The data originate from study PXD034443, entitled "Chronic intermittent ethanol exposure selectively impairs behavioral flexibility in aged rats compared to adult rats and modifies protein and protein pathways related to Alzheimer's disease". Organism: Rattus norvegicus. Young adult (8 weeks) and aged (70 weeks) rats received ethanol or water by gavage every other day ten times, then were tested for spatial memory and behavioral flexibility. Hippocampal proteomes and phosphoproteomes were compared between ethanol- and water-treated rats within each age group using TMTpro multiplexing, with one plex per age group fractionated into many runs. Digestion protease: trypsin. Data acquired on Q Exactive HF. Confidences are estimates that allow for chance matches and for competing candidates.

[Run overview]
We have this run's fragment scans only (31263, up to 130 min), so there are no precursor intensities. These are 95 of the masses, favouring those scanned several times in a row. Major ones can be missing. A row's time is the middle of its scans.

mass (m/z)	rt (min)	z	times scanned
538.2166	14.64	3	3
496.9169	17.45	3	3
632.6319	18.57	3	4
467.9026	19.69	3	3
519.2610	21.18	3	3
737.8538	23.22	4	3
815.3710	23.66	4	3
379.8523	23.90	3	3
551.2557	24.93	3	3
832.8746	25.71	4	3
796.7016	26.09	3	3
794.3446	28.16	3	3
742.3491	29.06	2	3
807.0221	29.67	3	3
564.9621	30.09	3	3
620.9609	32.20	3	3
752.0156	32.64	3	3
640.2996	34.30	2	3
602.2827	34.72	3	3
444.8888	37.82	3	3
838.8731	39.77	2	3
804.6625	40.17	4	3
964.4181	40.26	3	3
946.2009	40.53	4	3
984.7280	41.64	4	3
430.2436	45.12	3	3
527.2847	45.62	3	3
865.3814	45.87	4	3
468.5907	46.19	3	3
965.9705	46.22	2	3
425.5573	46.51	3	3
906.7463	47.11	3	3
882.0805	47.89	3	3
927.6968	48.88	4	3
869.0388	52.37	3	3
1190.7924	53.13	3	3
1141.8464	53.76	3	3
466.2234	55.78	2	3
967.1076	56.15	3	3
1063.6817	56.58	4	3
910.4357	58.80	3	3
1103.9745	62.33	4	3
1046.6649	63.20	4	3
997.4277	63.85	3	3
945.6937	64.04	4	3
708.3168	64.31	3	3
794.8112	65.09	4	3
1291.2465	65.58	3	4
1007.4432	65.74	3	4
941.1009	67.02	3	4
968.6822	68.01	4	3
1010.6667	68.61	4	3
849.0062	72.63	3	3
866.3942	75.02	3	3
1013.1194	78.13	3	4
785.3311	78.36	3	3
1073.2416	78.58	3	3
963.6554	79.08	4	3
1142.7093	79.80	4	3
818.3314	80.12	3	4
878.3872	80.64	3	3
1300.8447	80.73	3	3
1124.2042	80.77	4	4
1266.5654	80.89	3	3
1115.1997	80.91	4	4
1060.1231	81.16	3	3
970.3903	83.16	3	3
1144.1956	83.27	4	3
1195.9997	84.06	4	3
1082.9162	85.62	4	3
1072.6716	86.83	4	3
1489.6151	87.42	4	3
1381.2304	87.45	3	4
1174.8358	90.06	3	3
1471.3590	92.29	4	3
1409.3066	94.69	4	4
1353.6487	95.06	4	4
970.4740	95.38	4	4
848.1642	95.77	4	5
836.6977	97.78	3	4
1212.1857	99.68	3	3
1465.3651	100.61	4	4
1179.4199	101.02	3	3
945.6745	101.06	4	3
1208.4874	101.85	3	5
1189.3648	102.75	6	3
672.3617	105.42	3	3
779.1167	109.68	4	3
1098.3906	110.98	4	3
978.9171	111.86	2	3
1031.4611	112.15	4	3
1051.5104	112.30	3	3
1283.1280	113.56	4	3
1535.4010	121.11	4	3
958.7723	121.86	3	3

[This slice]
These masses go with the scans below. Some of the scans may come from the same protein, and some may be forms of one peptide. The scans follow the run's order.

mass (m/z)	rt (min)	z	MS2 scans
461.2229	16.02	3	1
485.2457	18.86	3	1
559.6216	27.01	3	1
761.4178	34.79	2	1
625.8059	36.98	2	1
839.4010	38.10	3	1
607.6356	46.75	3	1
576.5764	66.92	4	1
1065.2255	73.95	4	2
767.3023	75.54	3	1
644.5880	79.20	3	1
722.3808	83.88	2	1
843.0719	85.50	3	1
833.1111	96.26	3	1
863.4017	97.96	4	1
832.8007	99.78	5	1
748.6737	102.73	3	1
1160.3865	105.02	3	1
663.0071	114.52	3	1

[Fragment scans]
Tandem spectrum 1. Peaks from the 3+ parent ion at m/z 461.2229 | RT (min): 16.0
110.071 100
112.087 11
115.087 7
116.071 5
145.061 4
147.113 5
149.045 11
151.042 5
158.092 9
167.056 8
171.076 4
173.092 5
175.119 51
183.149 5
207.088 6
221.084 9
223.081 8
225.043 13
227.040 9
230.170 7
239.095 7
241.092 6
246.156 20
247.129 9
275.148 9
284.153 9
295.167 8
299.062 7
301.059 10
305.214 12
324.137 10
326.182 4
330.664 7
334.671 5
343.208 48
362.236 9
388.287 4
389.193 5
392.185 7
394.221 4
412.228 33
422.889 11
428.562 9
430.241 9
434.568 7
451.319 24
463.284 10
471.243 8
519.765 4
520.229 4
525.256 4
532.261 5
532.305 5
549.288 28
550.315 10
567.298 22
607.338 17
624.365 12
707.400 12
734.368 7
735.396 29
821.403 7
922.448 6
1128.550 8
Fragment annotation: y1 +R 175.119; y2 +A 246.156; y3 +P 343.208; y5^2 +HS[Phospho] 324.137; b1 +[TMTpro]-G 362.236; b2 +T 463.284; b3 +S 550.315; b4 +G 607.338; b5 +Q 735.396; b7^2 +HS[Phospho] 520.229; y1-17 158.092; y3-17 326.182; y4-98 412.228; y5-98 549.288; y5-98^2 275.148; y7-98 734.368; y8-98 821.403; y9-98 922.448; b3-18 532.305; b7-98^2 471.243; b8-98^2 519.765; a5 707.400; parent-98^3 428.562; internal SG 145.061; immonium H 110.071; immonium R-17 112.087; cleaved tag 305.214
Peptide candidates:
- [TMTpro]-GTSGQHS[Phospho]PAR, almost certain
Protein: Coiled-coil domain containing 92 (Ccdc92, A0ABK0LGU1)

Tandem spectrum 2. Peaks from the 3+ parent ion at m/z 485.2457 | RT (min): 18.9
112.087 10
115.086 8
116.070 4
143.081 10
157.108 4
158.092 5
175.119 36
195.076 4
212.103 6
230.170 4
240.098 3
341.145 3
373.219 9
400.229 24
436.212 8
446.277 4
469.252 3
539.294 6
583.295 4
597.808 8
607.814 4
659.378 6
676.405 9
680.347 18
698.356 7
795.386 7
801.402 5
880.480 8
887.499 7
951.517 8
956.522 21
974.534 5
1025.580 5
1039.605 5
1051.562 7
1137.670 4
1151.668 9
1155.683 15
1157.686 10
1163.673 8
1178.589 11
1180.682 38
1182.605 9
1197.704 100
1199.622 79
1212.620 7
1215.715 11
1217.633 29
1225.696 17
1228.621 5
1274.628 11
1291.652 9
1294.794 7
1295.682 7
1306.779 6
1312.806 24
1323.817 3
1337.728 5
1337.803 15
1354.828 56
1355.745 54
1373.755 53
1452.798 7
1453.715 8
Fragment annotation: y1 +R 175.119; y3 +PQ 400.229; b4 676.405; b6 +PN 887.499; y1-18 157.108; y1-17 158.092; y4-98 469.252; y5-98 583.295; y6-98 680.347; b4-17 659.378; b7-98 956.522; parent 1453.715; immonium R-17 112.087
Peptide candidates:
- [TMTpro]-GTGRPNS[Phospho]PQR, almost certain
Protein: CD2 antigen cytoplasmic tail-binding protein 2 (Cd2bp2, F7FJA7)

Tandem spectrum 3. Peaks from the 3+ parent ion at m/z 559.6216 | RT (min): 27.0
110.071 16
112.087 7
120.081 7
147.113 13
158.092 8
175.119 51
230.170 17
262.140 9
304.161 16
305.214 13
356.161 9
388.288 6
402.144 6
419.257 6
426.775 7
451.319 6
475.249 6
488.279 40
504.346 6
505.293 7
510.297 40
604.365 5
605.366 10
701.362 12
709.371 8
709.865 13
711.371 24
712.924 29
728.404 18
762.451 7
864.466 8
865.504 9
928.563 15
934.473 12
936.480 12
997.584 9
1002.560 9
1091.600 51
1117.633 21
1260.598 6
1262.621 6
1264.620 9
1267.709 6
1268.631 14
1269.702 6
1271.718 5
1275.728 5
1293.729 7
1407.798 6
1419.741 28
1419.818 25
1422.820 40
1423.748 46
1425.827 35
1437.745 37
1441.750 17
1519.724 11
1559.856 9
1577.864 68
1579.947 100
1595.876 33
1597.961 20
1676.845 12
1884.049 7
Fragment annotation: y1 +R 175.119; y2 +E 304.161; y4 +K[TMTpro]E 865.504; y6 +PE 1091.600; b1 +[TMTpro]-N 419.257; y1-17 158.092; b2-98 488.279; b6-98 1275.728; parent 1676.845; immonium R-17 112.087; cleaved tag 305.214
Peptide candidates:
- [TMTpro]-NS[Phospho]PEK[TMTpro]EER, almost certain
Protein: EFR3 homolog B (Efr3b, A0A8I5ZM57)

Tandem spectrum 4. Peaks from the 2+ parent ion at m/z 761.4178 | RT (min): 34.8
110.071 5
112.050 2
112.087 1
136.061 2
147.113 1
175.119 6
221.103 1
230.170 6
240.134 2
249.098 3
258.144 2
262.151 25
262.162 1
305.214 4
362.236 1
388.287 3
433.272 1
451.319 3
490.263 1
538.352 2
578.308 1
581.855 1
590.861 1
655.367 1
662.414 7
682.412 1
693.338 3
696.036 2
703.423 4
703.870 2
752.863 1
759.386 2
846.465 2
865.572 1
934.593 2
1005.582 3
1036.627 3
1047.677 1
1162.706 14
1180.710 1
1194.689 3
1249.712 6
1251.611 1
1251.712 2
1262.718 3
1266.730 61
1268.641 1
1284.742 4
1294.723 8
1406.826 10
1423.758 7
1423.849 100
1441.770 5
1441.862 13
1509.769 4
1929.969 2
Fragment annotation: y1 +R 175.119; y2 +S 262.151; y4 +ID 490.263; b1 +[TMTpro]-Q 433.272; b2 +K[TMTpro] 865.572; b3-98 934.593; b4-98 1047.677; b5-98 1162.706; b5-98^2 581.855; immonium R-17 112.087; cleaved tag 305.214
Peptide candidates:
- [TMTpro]-QK[TMTpro]S[Phospho]IDSR, highly likely
Protein: SH3 and multiple ankyrin repeat domains protein 2 (Shank2, Q9QX74)

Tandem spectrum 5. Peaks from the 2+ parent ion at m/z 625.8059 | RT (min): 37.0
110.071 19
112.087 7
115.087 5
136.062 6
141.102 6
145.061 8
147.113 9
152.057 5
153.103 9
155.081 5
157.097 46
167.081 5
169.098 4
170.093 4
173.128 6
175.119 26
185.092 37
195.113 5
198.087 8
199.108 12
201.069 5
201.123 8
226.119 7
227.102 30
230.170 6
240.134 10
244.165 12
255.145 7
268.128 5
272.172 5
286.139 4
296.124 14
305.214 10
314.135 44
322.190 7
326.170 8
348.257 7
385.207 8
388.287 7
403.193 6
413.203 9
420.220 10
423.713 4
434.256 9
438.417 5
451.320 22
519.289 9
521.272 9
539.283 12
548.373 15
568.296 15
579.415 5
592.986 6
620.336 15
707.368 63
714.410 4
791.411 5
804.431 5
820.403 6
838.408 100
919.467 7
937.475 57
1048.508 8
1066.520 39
Fragment annotation: y1 +R 175.119; y4 +SGT 420.220; y5 +V 519.289; y6 +T 620.336; y7 +S 707.368; y8 +M 838.408; y9 +V 937.475; y10 +E 1066.520; b2 +SP 185.092; b3 +E 314.135; b4 +V 413.203; y4-17 403.193; y8-18 820.403; y9-18 919.467; y10-18 1048.508; b2-18 167.081; b3-18 296.124; a2 157.097; a3 286.139; a4 385.207; internal SG 145.061; internal TV-28 173.128; internal PE-28 199.108; internal TV 201.123; internal PE 227.102; internal PEV 326.170; immonium R-17 112.087
Peptide candidates:
- SPEVMSTVSGTR, almost certain
Protein: SH3 and multiple ankyrin repeat domains protein 2 (Shank2, Q9QX74)

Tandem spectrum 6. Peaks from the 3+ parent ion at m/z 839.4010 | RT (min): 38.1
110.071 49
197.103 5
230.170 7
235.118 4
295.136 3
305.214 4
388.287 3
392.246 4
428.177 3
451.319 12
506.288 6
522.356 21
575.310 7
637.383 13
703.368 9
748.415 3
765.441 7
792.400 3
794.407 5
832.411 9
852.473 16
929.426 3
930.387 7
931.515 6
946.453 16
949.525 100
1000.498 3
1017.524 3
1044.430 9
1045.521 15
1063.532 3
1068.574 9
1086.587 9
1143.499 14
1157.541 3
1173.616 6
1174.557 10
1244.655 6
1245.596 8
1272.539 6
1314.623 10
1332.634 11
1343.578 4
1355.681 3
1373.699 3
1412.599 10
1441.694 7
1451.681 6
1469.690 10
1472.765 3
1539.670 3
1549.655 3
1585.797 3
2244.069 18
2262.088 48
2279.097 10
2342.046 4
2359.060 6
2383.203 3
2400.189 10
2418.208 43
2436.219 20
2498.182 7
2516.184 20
Fragment annotation: y1 +K[TMTpro] 451.319; y2 +A 522.356; y3 +D 637.383; y4 +Q 765.441; y5 +S 852.473; y6 +P 949.525; y7 +H 1086.587; y8 +S 1173.616; y9 +A 1244.655; y10 +E 1373.699; y11 +V 1472.765; b1 +[TMTpro]-S 392.246; b2 +N 506.288; b5 +S[Phospho]QE 930.387; b6 +N 1044.430; b7 +V 1143.499; b8 +E 1272.539; b9 +A 1343.578; y4-17 748.415; y6-18 931.515; y7-18 1068.574; y10-18 1355.681; b3-98 575.310; b4-98 703.368; b5-98 832.411; b6-98 946.453; b7-98 1045.521; b8-98 1174.557; b9-98 1245.596; b10-98 1332.634; b10-18 1412.599; b11-98 1469.690; b11-18 1549.655; parent 2516.184; internal HP 235.118; internal PSQD 428.177; immonium H 110.071; cleaved tag 305.214
Peptide candidates:
- [TMTpro]-SNS[Phospho]QENVEASHPSQDAK[TMTpro], almost certain
Protein: Amyloid-beta A4 precursor protein-binding family A member 1 (Apba1, O35430)

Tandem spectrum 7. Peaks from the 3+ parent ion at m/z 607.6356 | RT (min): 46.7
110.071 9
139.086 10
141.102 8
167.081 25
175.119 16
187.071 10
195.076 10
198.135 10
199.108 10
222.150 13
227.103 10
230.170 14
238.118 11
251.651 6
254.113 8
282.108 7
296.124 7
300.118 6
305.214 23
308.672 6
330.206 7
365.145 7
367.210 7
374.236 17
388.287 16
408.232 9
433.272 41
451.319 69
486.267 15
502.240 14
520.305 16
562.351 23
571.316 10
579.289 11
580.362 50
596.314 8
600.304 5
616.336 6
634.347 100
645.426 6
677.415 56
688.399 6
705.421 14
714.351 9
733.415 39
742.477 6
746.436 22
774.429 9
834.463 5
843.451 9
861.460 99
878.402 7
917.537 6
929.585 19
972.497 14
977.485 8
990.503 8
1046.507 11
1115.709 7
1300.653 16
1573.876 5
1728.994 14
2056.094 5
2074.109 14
Fragment annotation: y1 +K[TMTpro] 451.319; y2 +E 580.362; y3 +P 677.415; b1 +[TMTpro]-Q 433.272; b2 +S 520.305; b3 +N 634.347; b4 +V 733.415; b6 +ED 977.485; y2-18 562.351; y3-18^2 330.206; y4-98 746.436; y5-98 861.460; y6-98 990.503; b3-18 616.336; b7-98 1046.507; a4 705.421; internal PE-28 199.108; internal PE 227.103; cleaved tag 305.214
Peptide candidates:
- [TMTpro]-QSNVEDS[Phospho]PEK[TMTpro], almost certain
Protein: SH3 and multiple ankyrin repeat domains protein 2 (Shank2, Q9QX74)

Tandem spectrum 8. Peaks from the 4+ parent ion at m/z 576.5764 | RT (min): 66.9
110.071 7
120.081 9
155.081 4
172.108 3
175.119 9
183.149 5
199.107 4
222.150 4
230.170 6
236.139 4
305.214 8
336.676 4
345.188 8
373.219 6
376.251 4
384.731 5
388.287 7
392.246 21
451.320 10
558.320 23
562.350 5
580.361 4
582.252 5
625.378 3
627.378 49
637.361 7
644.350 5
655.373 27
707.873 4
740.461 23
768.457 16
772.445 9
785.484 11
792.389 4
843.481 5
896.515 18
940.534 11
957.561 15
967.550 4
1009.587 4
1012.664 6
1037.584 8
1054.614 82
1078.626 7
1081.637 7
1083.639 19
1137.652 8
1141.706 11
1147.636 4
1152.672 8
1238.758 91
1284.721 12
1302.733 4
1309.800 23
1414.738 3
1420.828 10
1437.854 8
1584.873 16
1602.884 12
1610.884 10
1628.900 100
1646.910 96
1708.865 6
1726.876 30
Fragment annotation: y1 +K[TMTpro] 451.320; y2 +E 580.361; y3 +K[TMTpro] 1012.664; y4 +E 1141.706; y5 +P 1238.758; y6 +A 1309.800; y7 +Q 1437.854; b1 +[TMTpro]-S 392.246; y2-18 562.350; y7-17 1420.828; b3-98 558.320; b4-98 655.373; b5-98 768.457; b6-98 896.515; b7-98 967.550; cleaved tag 305.214
Peptide candidates:
- [TMTpro]-SPS[Phospho]PLQAPEK[TMTpro]EK[TMTpro], almost certain
Protein: EFR3 homolog B (Efr3b, A0A8I5ZM57)

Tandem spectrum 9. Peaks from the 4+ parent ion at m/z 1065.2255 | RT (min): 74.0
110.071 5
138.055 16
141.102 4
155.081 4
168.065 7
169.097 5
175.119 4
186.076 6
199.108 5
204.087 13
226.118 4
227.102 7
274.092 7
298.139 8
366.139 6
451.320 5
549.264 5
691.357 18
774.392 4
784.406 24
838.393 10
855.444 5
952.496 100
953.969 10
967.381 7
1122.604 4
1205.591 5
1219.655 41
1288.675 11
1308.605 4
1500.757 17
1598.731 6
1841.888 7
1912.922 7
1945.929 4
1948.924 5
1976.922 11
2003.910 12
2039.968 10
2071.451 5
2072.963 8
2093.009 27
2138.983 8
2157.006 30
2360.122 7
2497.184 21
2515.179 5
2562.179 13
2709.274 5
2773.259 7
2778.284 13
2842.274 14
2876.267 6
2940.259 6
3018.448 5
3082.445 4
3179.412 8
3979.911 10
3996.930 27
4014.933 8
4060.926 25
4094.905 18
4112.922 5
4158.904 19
Fragment annotation: y1 +R 175.119; y7 784.406; y8 +A 855.444; y9 +P 952.496; y11 +GL 1122.604; y12 +P 1219.655; y15 +PDS[Phospho] 1598.731; y20 2003.910; b4 691.357; b5 +M[Oxidation] 838.393; b15 1976.922; y13-98 1288.675; y15-98 1500.757; b5-64 774.392; b14-64 1841.888; b15-64 1912.922; b17-98 2157.006; b22-98 2562.179; a15 1948.924; internal AP-28 141.102; internal PG 155.081; internal AP 169.097; internal PE-28 199.108; internal PAG 226.118; internal PE 227.102; internal PEA 298.139; immonium H 110.071
Peptide candidates:
- [TMTpro]-AAEDM[Oxidation]PEAEQDLERAPT[Phospho]PGGGHPDS[Phospho]PGLPAPAGQQQR, highly likely
Protein: Amyloid-beta A4 precursor protein-binding family A member 1 (Apba1, O35430)

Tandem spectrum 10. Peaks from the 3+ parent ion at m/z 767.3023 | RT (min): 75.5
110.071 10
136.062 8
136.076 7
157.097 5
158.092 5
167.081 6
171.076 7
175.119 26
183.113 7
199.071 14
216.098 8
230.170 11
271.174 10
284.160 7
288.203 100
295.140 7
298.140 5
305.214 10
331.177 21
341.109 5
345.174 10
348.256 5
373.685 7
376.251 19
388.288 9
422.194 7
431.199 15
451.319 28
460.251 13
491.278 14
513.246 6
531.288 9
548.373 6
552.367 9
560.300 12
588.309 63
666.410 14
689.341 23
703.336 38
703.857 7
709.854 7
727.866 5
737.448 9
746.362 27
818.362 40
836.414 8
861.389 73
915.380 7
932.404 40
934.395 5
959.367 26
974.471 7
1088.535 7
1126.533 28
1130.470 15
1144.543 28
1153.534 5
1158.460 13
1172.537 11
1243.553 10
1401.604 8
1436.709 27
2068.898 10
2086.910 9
Fragment annotation: y1 +R 175.119; y2 +L 288.203; y4 +GD 460.251; y5 +A 531.288; y6 +G 588.309; y7 +D 703.336; y8 +D 818.362; y9 +N 932.404; b1 +[TMTpro]-A 376.251; b2 +D 491.278; b6 959.367; y1-17 158.092; y2-17 271.174; y9-17 915.380; y11-98 1130.470; y12-98 1243.553; b3-98 560.300; b4-98 689.341; b5-98 746.362; b6-98 861.389; b7-98 974.471; a1 348.256; cleaved tag 305.214
Peptide candidates:
- [TMTpro]-ADS[Phospho]EGDLS[Phospho]ENDDGAGDLR, almost certain
Protein: A-kinase anchor protein 8 (Akap8, Q63014)

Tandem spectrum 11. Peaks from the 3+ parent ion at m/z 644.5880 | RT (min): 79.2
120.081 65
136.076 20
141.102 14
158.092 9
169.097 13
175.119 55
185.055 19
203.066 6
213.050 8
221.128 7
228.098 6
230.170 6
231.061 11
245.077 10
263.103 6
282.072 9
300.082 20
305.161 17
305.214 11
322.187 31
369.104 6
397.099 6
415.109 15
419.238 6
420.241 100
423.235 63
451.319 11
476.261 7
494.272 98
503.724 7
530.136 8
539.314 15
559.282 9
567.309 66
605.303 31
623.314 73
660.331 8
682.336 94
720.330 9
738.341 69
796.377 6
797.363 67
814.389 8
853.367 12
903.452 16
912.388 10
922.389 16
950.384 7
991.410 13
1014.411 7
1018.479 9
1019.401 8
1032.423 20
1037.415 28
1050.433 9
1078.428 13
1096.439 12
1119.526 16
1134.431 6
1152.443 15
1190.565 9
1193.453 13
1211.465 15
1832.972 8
Fragment annotation: y1 +R 175.119; y2 +F 322.187; y3 +T 423.235; y4 +A 494.272; y5 +E 623.314; y6 +D 738.341; y7 +D 853.367; b1 +[TMTpro]-D 420.241; b2 +F 567.309; b3 +D 682.336; b4 +D 797.363; b5 +D 912.388; y1-17 158.092; y2-17 305.161; y4-18 476.261; y5-18 605.303; y6-18 720.330; y8-98 922.389; y9-98 1037.415; y10-98 1152.443; b7-98 1096.439; b8-98 1211.465; a2 539.314; internal DD-28 203.066; internal DD 231.061; internal DE 245.077; internal FD 263.103; immonium F 120.081; cleaved tag 305.214
Peptide candidates:
- [TMTpro]-DFDDDS[Phospho]DDEATFR, almost certain
Protein: Poly(A) binding protein, cytoplasmic 1-like 2A (Pabpc1l2b, A0A8I5ZSJ2)

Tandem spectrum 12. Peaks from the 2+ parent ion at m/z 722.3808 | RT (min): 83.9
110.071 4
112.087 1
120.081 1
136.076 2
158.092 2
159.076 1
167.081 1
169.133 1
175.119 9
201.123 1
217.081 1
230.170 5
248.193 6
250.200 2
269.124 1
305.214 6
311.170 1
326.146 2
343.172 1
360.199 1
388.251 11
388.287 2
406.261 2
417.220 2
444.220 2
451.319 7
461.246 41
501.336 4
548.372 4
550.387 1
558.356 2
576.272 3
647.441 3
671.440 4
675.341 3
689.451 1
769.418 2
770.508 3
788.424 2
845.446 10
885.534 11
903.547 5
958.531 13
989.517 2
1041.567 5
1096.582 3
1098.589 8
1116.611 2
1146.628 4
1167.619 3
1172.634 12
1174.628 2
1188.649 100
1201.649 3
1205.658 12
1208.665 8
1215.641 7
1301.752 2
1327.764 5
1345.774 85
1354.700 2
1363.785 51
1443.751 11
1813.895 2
Fragment annotation: y1 +R 175.119; y3 +GQ 360.199; y4 +T 461.246; y5 +D 576.272; y6 +V 675.341; y7 +L 788.424; y8 +G 845.446; y9 +L 958.531; b4 769.418; y1-17 158.092; y3-17 343.172; y4-17 444.220; b2-98 501.336; b3-98 558.356; b4-98 671.440; b5-98 770.508; b6-98 885.534; parent 1443.751; immonium R-17 112.087; cleaved tag 305.214
Peptide candidates:
- [TMTpro]-T[Phospho]LGLVDTGQR, almost certain
Protein: Plasma membrane ascorbate-dependent reductase CYBRD1 (Cybrd1, Q5RKJ2)

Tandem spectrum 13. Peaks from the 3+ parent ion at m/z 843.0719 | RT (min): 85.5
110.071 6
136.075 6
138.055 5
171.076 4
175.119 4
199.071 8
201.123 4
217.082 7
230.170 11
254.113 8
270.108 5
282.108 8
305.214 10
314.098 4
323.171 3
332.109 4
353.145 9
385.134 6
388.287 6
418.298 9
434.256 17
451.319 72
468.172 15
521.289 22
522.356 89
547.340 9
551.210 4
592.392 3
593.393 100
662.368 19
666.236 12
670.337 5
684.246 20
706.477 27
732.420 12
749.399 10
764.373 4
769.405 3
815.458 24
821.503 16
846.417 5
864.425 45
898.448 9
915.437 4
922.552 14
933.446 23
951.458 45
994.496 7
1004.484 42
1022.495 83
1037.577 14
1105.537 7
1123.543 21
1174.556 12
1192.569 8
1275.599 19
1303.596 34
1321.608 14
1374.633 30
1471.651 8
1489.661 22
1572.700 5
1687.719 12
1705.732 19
Fragment annotation: y1 +K[TMTpro] 451.319; y2 +A 522.356; y3 +A 593.393; y4 +I 706.477; y5 +D 821.503; y6 +T 922.552; y7 +D 1037.577; b1 +[TMTpro]-L 418.298; b2 +E 547.340; b3 +D 662.368; b4 +S 749.399; b5 +D 864.425; b6 +S 951.458; b7 +A 1022.495; b8 +T 1123.543; b5-18 846.417; b6-18 933.446; b7-18 1004.484; b8-18 1105.537; b9-98 1192.569; b10-98 1321.608; a7 994.496; internal DT-18 199.071; internal DT 217.082; internal EDS-18 314.098; internal EDS 332.109; cleaved tag 305.214
Peptide candidates:
- [TMTpro]-LEDSDSATS[Phospho]EADTDIAAK[TMTpro], almost certain
Protein: Centrosomal protein of 41 kDa (Cep41, Q4KM37)

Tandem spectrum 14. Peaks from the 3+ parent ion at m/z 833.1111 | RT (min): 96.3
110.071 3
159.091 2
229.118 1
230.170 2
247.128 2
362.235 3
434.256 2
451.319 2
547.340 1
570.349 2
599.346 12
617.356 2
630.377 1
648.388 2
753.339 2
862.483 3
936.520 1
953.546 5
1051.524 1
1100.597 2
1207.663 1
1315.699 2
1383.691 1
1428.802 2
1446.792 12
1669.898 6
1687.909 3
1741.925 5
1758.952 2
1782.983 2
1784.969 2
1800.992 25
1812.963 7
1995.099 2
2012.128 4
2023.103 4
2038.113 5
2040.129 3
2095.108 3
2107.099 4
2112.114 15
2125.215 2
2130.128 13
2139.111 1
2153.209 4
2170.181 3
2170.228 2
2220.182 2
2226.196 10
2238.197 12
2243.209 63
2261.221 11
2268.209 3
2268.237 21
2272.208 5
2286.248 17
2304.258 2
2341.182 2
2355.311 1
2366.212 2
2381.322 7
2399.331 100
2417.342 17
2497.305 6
Fragment annotation: y2 +DL 247.128; y5 +PLL 570.349; y11 1207.663; y14 +PAA 1446.792; y17 +PTR 1800.992; b1 +[TMTpro]-G 362.235; b7 1051.524; b20 2366.212; y2-18 229.118; y17-18 1782.983; y20-98 2038.113; b4-98 599.346; b7-98 953.546; b15-98 1758.952; b18-98 2040.129; b19-98 2153.209; b20-98 2268.237; parent 2497.305
Peptide candidates:
- [TMTpro]-GPAS[Phospho]PTRPAAPRPSEAPLLDL, more likely than not
- [TMTpro]-GPASPT[Phospho]RPAAPRPSEAPLLDL, less likely
The doubt is over which residue is modified.
Protein: dynamin GTPase (Dnm1, A0A8I6AHJ0)

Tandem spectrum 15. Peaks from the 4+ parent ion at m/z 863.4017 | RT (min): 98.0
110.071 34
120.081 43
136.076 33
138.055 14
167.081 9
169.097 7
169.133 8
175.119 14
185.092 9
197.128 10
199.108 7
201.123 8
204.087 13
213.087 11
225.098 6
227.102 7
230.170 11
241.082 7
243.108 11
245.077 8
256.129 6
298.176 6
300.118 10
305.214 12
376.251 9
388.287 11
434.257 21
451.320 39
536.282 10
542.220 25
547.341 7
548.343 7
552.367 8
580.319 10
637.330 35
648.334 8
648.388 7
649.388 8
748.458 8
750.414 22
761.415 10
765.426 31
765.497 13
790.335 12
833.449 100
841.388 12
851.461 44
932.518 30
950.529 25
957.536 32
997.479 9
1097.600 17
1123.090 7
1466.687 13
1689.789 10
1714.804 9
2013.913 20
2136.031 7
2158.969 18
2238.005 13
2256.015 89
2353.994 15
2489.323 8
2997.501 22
Fragment annotation: y2 +HS 243.108; y5 +PSD 542.220; y14 1466.687; y22 2353.994; b1 +[TMTpro]-A 376.251; b2 +C[Carbamidomethyl] 536.282; b3 +T 637.330; b4 +L 750.414; b5 +T 851.461; b6 +V 950.529; b7 +F 1097.600; y2-18 225.098; y17-98 1689.789; y21-98 2158.969; y22-98 2256.015; b5-18 833.449; b6-18 932.518; internal PS-18 167.081; internal AP 169.097; internal PS 185.092; internal PE-28 199.108; internal TV 201.123; internal PE 227.102; internal SAP 256.129; internal SPL 298.176; internal PSD 300.118; immonium H 110.071; immonium F 120.081; cleaved tag 305.214
Peptide candidates:
- [TMTpro]-AC[Carbamidomethyl]TLTVFPPEENPGS[Phospho]PSRESPLSAPSDHS, more likely than not
Protein: Kelch-like 9 (Drosophila) (Klhl9, B5DEL5), if the peptide is right

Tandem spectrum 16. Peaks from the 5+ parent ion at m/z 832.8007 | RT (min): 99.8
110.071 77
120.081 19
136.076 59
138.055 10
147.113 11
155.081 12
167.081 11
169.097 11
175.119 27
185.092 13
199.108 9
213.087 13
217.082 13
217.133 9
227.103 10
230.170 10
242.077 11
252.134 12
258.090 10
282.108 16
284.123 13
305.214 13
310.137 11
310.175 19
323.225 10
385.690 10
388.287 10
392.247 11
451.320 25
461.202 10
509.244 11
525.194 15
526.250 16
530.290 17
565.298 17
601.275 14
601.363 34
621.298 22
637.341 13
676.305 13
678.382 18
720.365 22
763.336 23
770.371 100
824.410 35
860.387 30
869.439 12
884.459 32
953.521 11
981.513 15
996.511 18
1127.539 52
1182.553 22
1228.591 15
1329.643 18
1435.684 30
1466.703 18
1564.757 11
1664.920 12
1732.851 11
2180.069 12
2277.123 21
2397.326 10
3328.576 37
Fragment annotation: y1 +R 175.119; y5 676.305; y6 +S 763.336; y7 +P 860.387; y10 +PGL 1127.539; y11 +T 1228.591; y12 +T 1329.643; y13 +H 1466.703; y20 2180.069; y21 +P 2277.123; b1 +[TMTpro]-S 392.247; y4-18 601.275; b3-98 621.298; b4-98 720.365; immonium H 110.071; immonium Y 136.076; cleaved tag 305.214
Peptide candidates:
- [TMTpro]-SC[Carbamidomethyl]S[Phospho]VTDTVAEQAHLPPPSVAYVHTTPGLPSGWEER, highly likely
Protein: HECT-type E3 ubiquitin transferase (Nedd4l, A0A0G2JUY1)

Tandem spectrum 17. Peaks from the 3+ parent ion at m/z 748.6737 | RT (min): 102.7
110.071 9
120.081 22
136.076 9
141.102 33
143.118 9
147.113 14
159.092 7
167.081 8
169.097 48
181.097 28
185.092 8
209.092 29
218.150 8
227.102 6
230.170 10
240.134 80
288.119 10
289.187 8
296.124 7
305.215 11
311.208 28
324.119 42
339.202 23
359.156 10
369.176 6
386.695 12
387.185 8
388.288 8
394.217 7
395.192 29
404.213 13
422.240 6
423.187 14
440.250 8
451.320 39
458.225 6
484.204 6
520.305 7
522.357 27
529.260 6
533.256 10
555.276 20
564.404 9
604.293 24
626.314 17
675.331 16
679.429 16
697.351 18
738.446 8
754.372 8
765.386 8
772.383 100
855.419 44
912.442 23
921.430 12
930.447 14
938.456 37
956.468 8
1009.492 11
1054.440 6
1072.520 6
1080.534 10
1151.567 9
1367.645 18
Fragment annotation: -
Peptide candidates: not identified

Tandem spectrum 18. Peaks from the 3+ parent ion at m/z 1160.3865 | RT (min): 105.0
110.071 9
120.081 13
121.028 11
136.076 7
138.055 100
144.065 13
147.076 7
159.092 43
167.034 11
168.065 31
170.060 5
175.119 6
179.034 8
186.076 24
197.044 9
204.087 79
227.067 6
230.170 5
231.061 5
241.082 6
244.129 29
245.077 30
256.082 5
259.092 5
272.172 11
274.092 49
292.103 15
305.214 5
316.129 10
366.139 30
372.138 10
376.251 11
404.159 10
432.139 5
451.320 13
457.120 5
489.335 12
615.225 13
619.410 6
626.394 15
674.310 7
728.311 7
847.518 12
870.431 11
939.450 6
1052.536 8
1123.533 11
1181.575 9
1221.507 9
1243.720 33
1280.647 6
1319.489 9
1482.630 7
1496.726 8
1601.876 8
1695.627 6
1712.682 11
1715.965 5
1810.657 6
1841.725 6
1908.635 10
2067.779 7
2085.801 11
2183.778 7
Fragment annotation: b1 +[TMTpro]-A 376.251; b2 +I 489.335; b3 +H 626.394; b8 1319.489; b13 1908.635; y2-18 245.077; b8-98 1221.507; b12-98 1695.627; b13-98 1810.657; b16-98 2183.778; immonium H 110.071; immonium F 120.081; immonium W 159.092; cleaved tag 305.214
Peptide candidates:
- [TMTpro]-AIHS[Phospho]S[Phospho]DEDEDDDDEEDFQDDDEWED, highly likely
Protein: Actin nucleation-promoting factor WASL (Wasl, O08816)

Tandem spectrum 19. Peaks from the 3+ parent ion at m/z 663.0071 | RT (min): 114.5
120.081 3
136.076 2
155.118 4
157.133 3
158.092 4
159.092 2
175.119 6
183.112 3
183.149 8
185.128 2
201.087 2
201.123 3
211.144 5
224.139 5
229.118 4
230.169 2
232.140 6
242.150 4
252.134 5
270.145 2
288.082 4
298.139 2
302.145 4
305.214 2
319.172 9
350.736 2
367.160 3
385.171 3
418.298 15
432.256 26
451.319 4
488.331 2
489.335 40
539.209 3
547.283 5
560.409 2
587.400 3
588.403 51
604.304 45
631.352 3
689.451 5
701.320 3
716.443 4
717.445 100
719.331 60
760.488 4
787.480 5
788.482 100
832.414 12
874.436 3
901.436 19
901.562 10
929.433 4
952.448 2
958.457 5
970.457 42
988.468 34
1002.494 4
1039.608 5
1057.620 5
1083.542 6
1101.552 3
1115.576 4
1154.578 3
Fragment annotation: y1 +R 175.119; y2 +G 232.140; y3 +S 319.172; y4 +L 432.256; y5 +D 547.283; y6 +G 604.304; y7 +D 719.331; y8 +L 832.414; b1 +[TMTpro]-L 418.298; b2 +A 489.335; b3 +V 588.403; b4 +E 717.445; b5 +A 788.482; b6 +L 901.562; y1-17 158.092; y3-17 302.145; y7-18 701.320; y9-98 901.436; y10-98 988.468; y11-98 1101.552; b8-98 1057.620; a3 560.409; a4 689.451; a5 760.488; internal AL-28 157.133; internal LS-18 183.112; internal AL 185.128; internal EA 201.087; internal LS 201.123; internal VE 229.118; internal DGD 288.082; cleaved tag 305.214
Peptide candidates:
- [TMTpro]-LAVEALSS[Phospho]LDGDLSGR, highly likely
- [TMTpro]-LAVEALS[Phospho]SLDGDLSGR, less likely
The doubt is over which residue is modified.
Protein: Creatine kinase B-type (Ckb, P07335)

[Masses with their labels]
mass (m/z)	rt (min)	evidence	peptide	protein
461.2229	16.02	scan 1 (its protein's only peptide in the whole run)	[TMTpro]-GTSGQHS[Phospho]PAR	Ccdc92 (rests on one peptide)
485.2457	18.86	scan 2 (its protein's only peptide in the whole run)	[TMTpro]-GTGRPNS[Phospho]PQR	Cd2bp2 (rests on one peptide)
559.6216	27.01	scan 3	[TMTpro]-NS[Phospho]PEK[TMTpro]EER	Efr3b
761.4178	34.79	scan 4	[TMTpro]-QK[TMTpro]S[Phospho]IDSR	Shank2
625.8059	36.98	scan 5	SPEVMSTVSGTR	Shank2
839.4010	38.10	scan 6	[TMTpro]-SNS[Phospho]QENVEASHPSQDAK[TMTpro]	Apba1
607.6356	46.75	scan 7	[TMTpro]-QSNVEDS[Phospho]PEK[TMTpro]	Shank2
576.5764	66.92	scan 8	[TMTpro]-SPS[Phospho]PLQAPEK[TMTpro]EK[TMTpro]	Efr3b
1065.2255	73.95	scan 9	[TMTpro]-AAEDM[Oxidation]PEAEQDLERAPT[Phospho]PGGGHPDS[Phospho]PGLPAPAGQQQR	Apba1
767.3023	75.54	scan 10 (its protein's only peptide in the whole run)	[TMTpro]-ADS[Phospho]EGDLS[Phospho]ENDDGAGDLR	Akap8 (rests on one peptide)
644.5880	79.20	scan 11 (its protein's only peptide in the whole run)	[TMTpro]-DFDDDS[Phospho]DDEATFR	Pabpc1l2b (rests on one peptide)
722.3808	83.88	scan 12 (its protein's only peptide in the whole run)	[TMTpro]-T[Phospho]LGLVDTGQR	Cybrd1 (rests on one peptide)
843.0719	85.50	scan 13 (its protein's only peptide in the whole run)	[TMTpro]-LEDSDSATS[Phospho]EADTDIAAK[TMTpro]	Cep41 (rests on one peptide)
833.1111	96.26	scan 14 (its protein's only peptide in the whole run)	[TMTpro]-GPAS[Phospho]PTRPAAPRPSEAPLLDL (site uncertain)	Dnm1 (rests on one peptide)
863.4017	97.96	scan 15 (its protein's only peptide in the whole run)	[TMTpro]-AC[Carbamidomethyl]TLTVFPPEENPGS[Phospho]PSRESPLSAPSDHS (uncertain)	Klhl9, if the peptide is right (rests on one peptide)
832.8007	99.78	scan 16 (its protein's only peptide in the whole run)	[TMTpro]-SC[Carbamidomethyl]S[Phospho]VTDTVAEQAHLPPPSVAYVHTTPGLPSGWEER	Nedd4l (rests on one peptide)
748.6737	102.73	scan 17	unlabelled	-
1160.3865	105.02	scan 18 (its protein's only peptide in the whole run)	[TMTpro]-AIHS[Phospho]S[Phospho]DEDEDDDDEEDFQDDDEWED	Wasl (rests on one peptide)
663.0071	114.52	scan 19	[TMTpro]-LAVEALSS[Phospho]LDGDLSGR (site uncertain)	Ckb

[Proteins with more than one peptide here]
- Scans 3 and 8: 2 peptides of EFR3 homolog B (Efr3b, A0A8I5ZM57). These scans cover residues 214-225 and 708-715 of its 817 residues.
- Scans 4, 5 and 7: 3 peptides of SH3 and multiple ankyrin repeat domains protein 2 (Shank2, Q9QX74). These scans cover residues 473-479, 642-651 and 1286-1297 of its 1474 residues.
- Scans 6 and 9: 2 peptides of Amyloid-beta A4 precursor protein-binding family A member 1 (Apba1, O35430). These scans cover residues 290-326 and 568-584 of its 839 residues.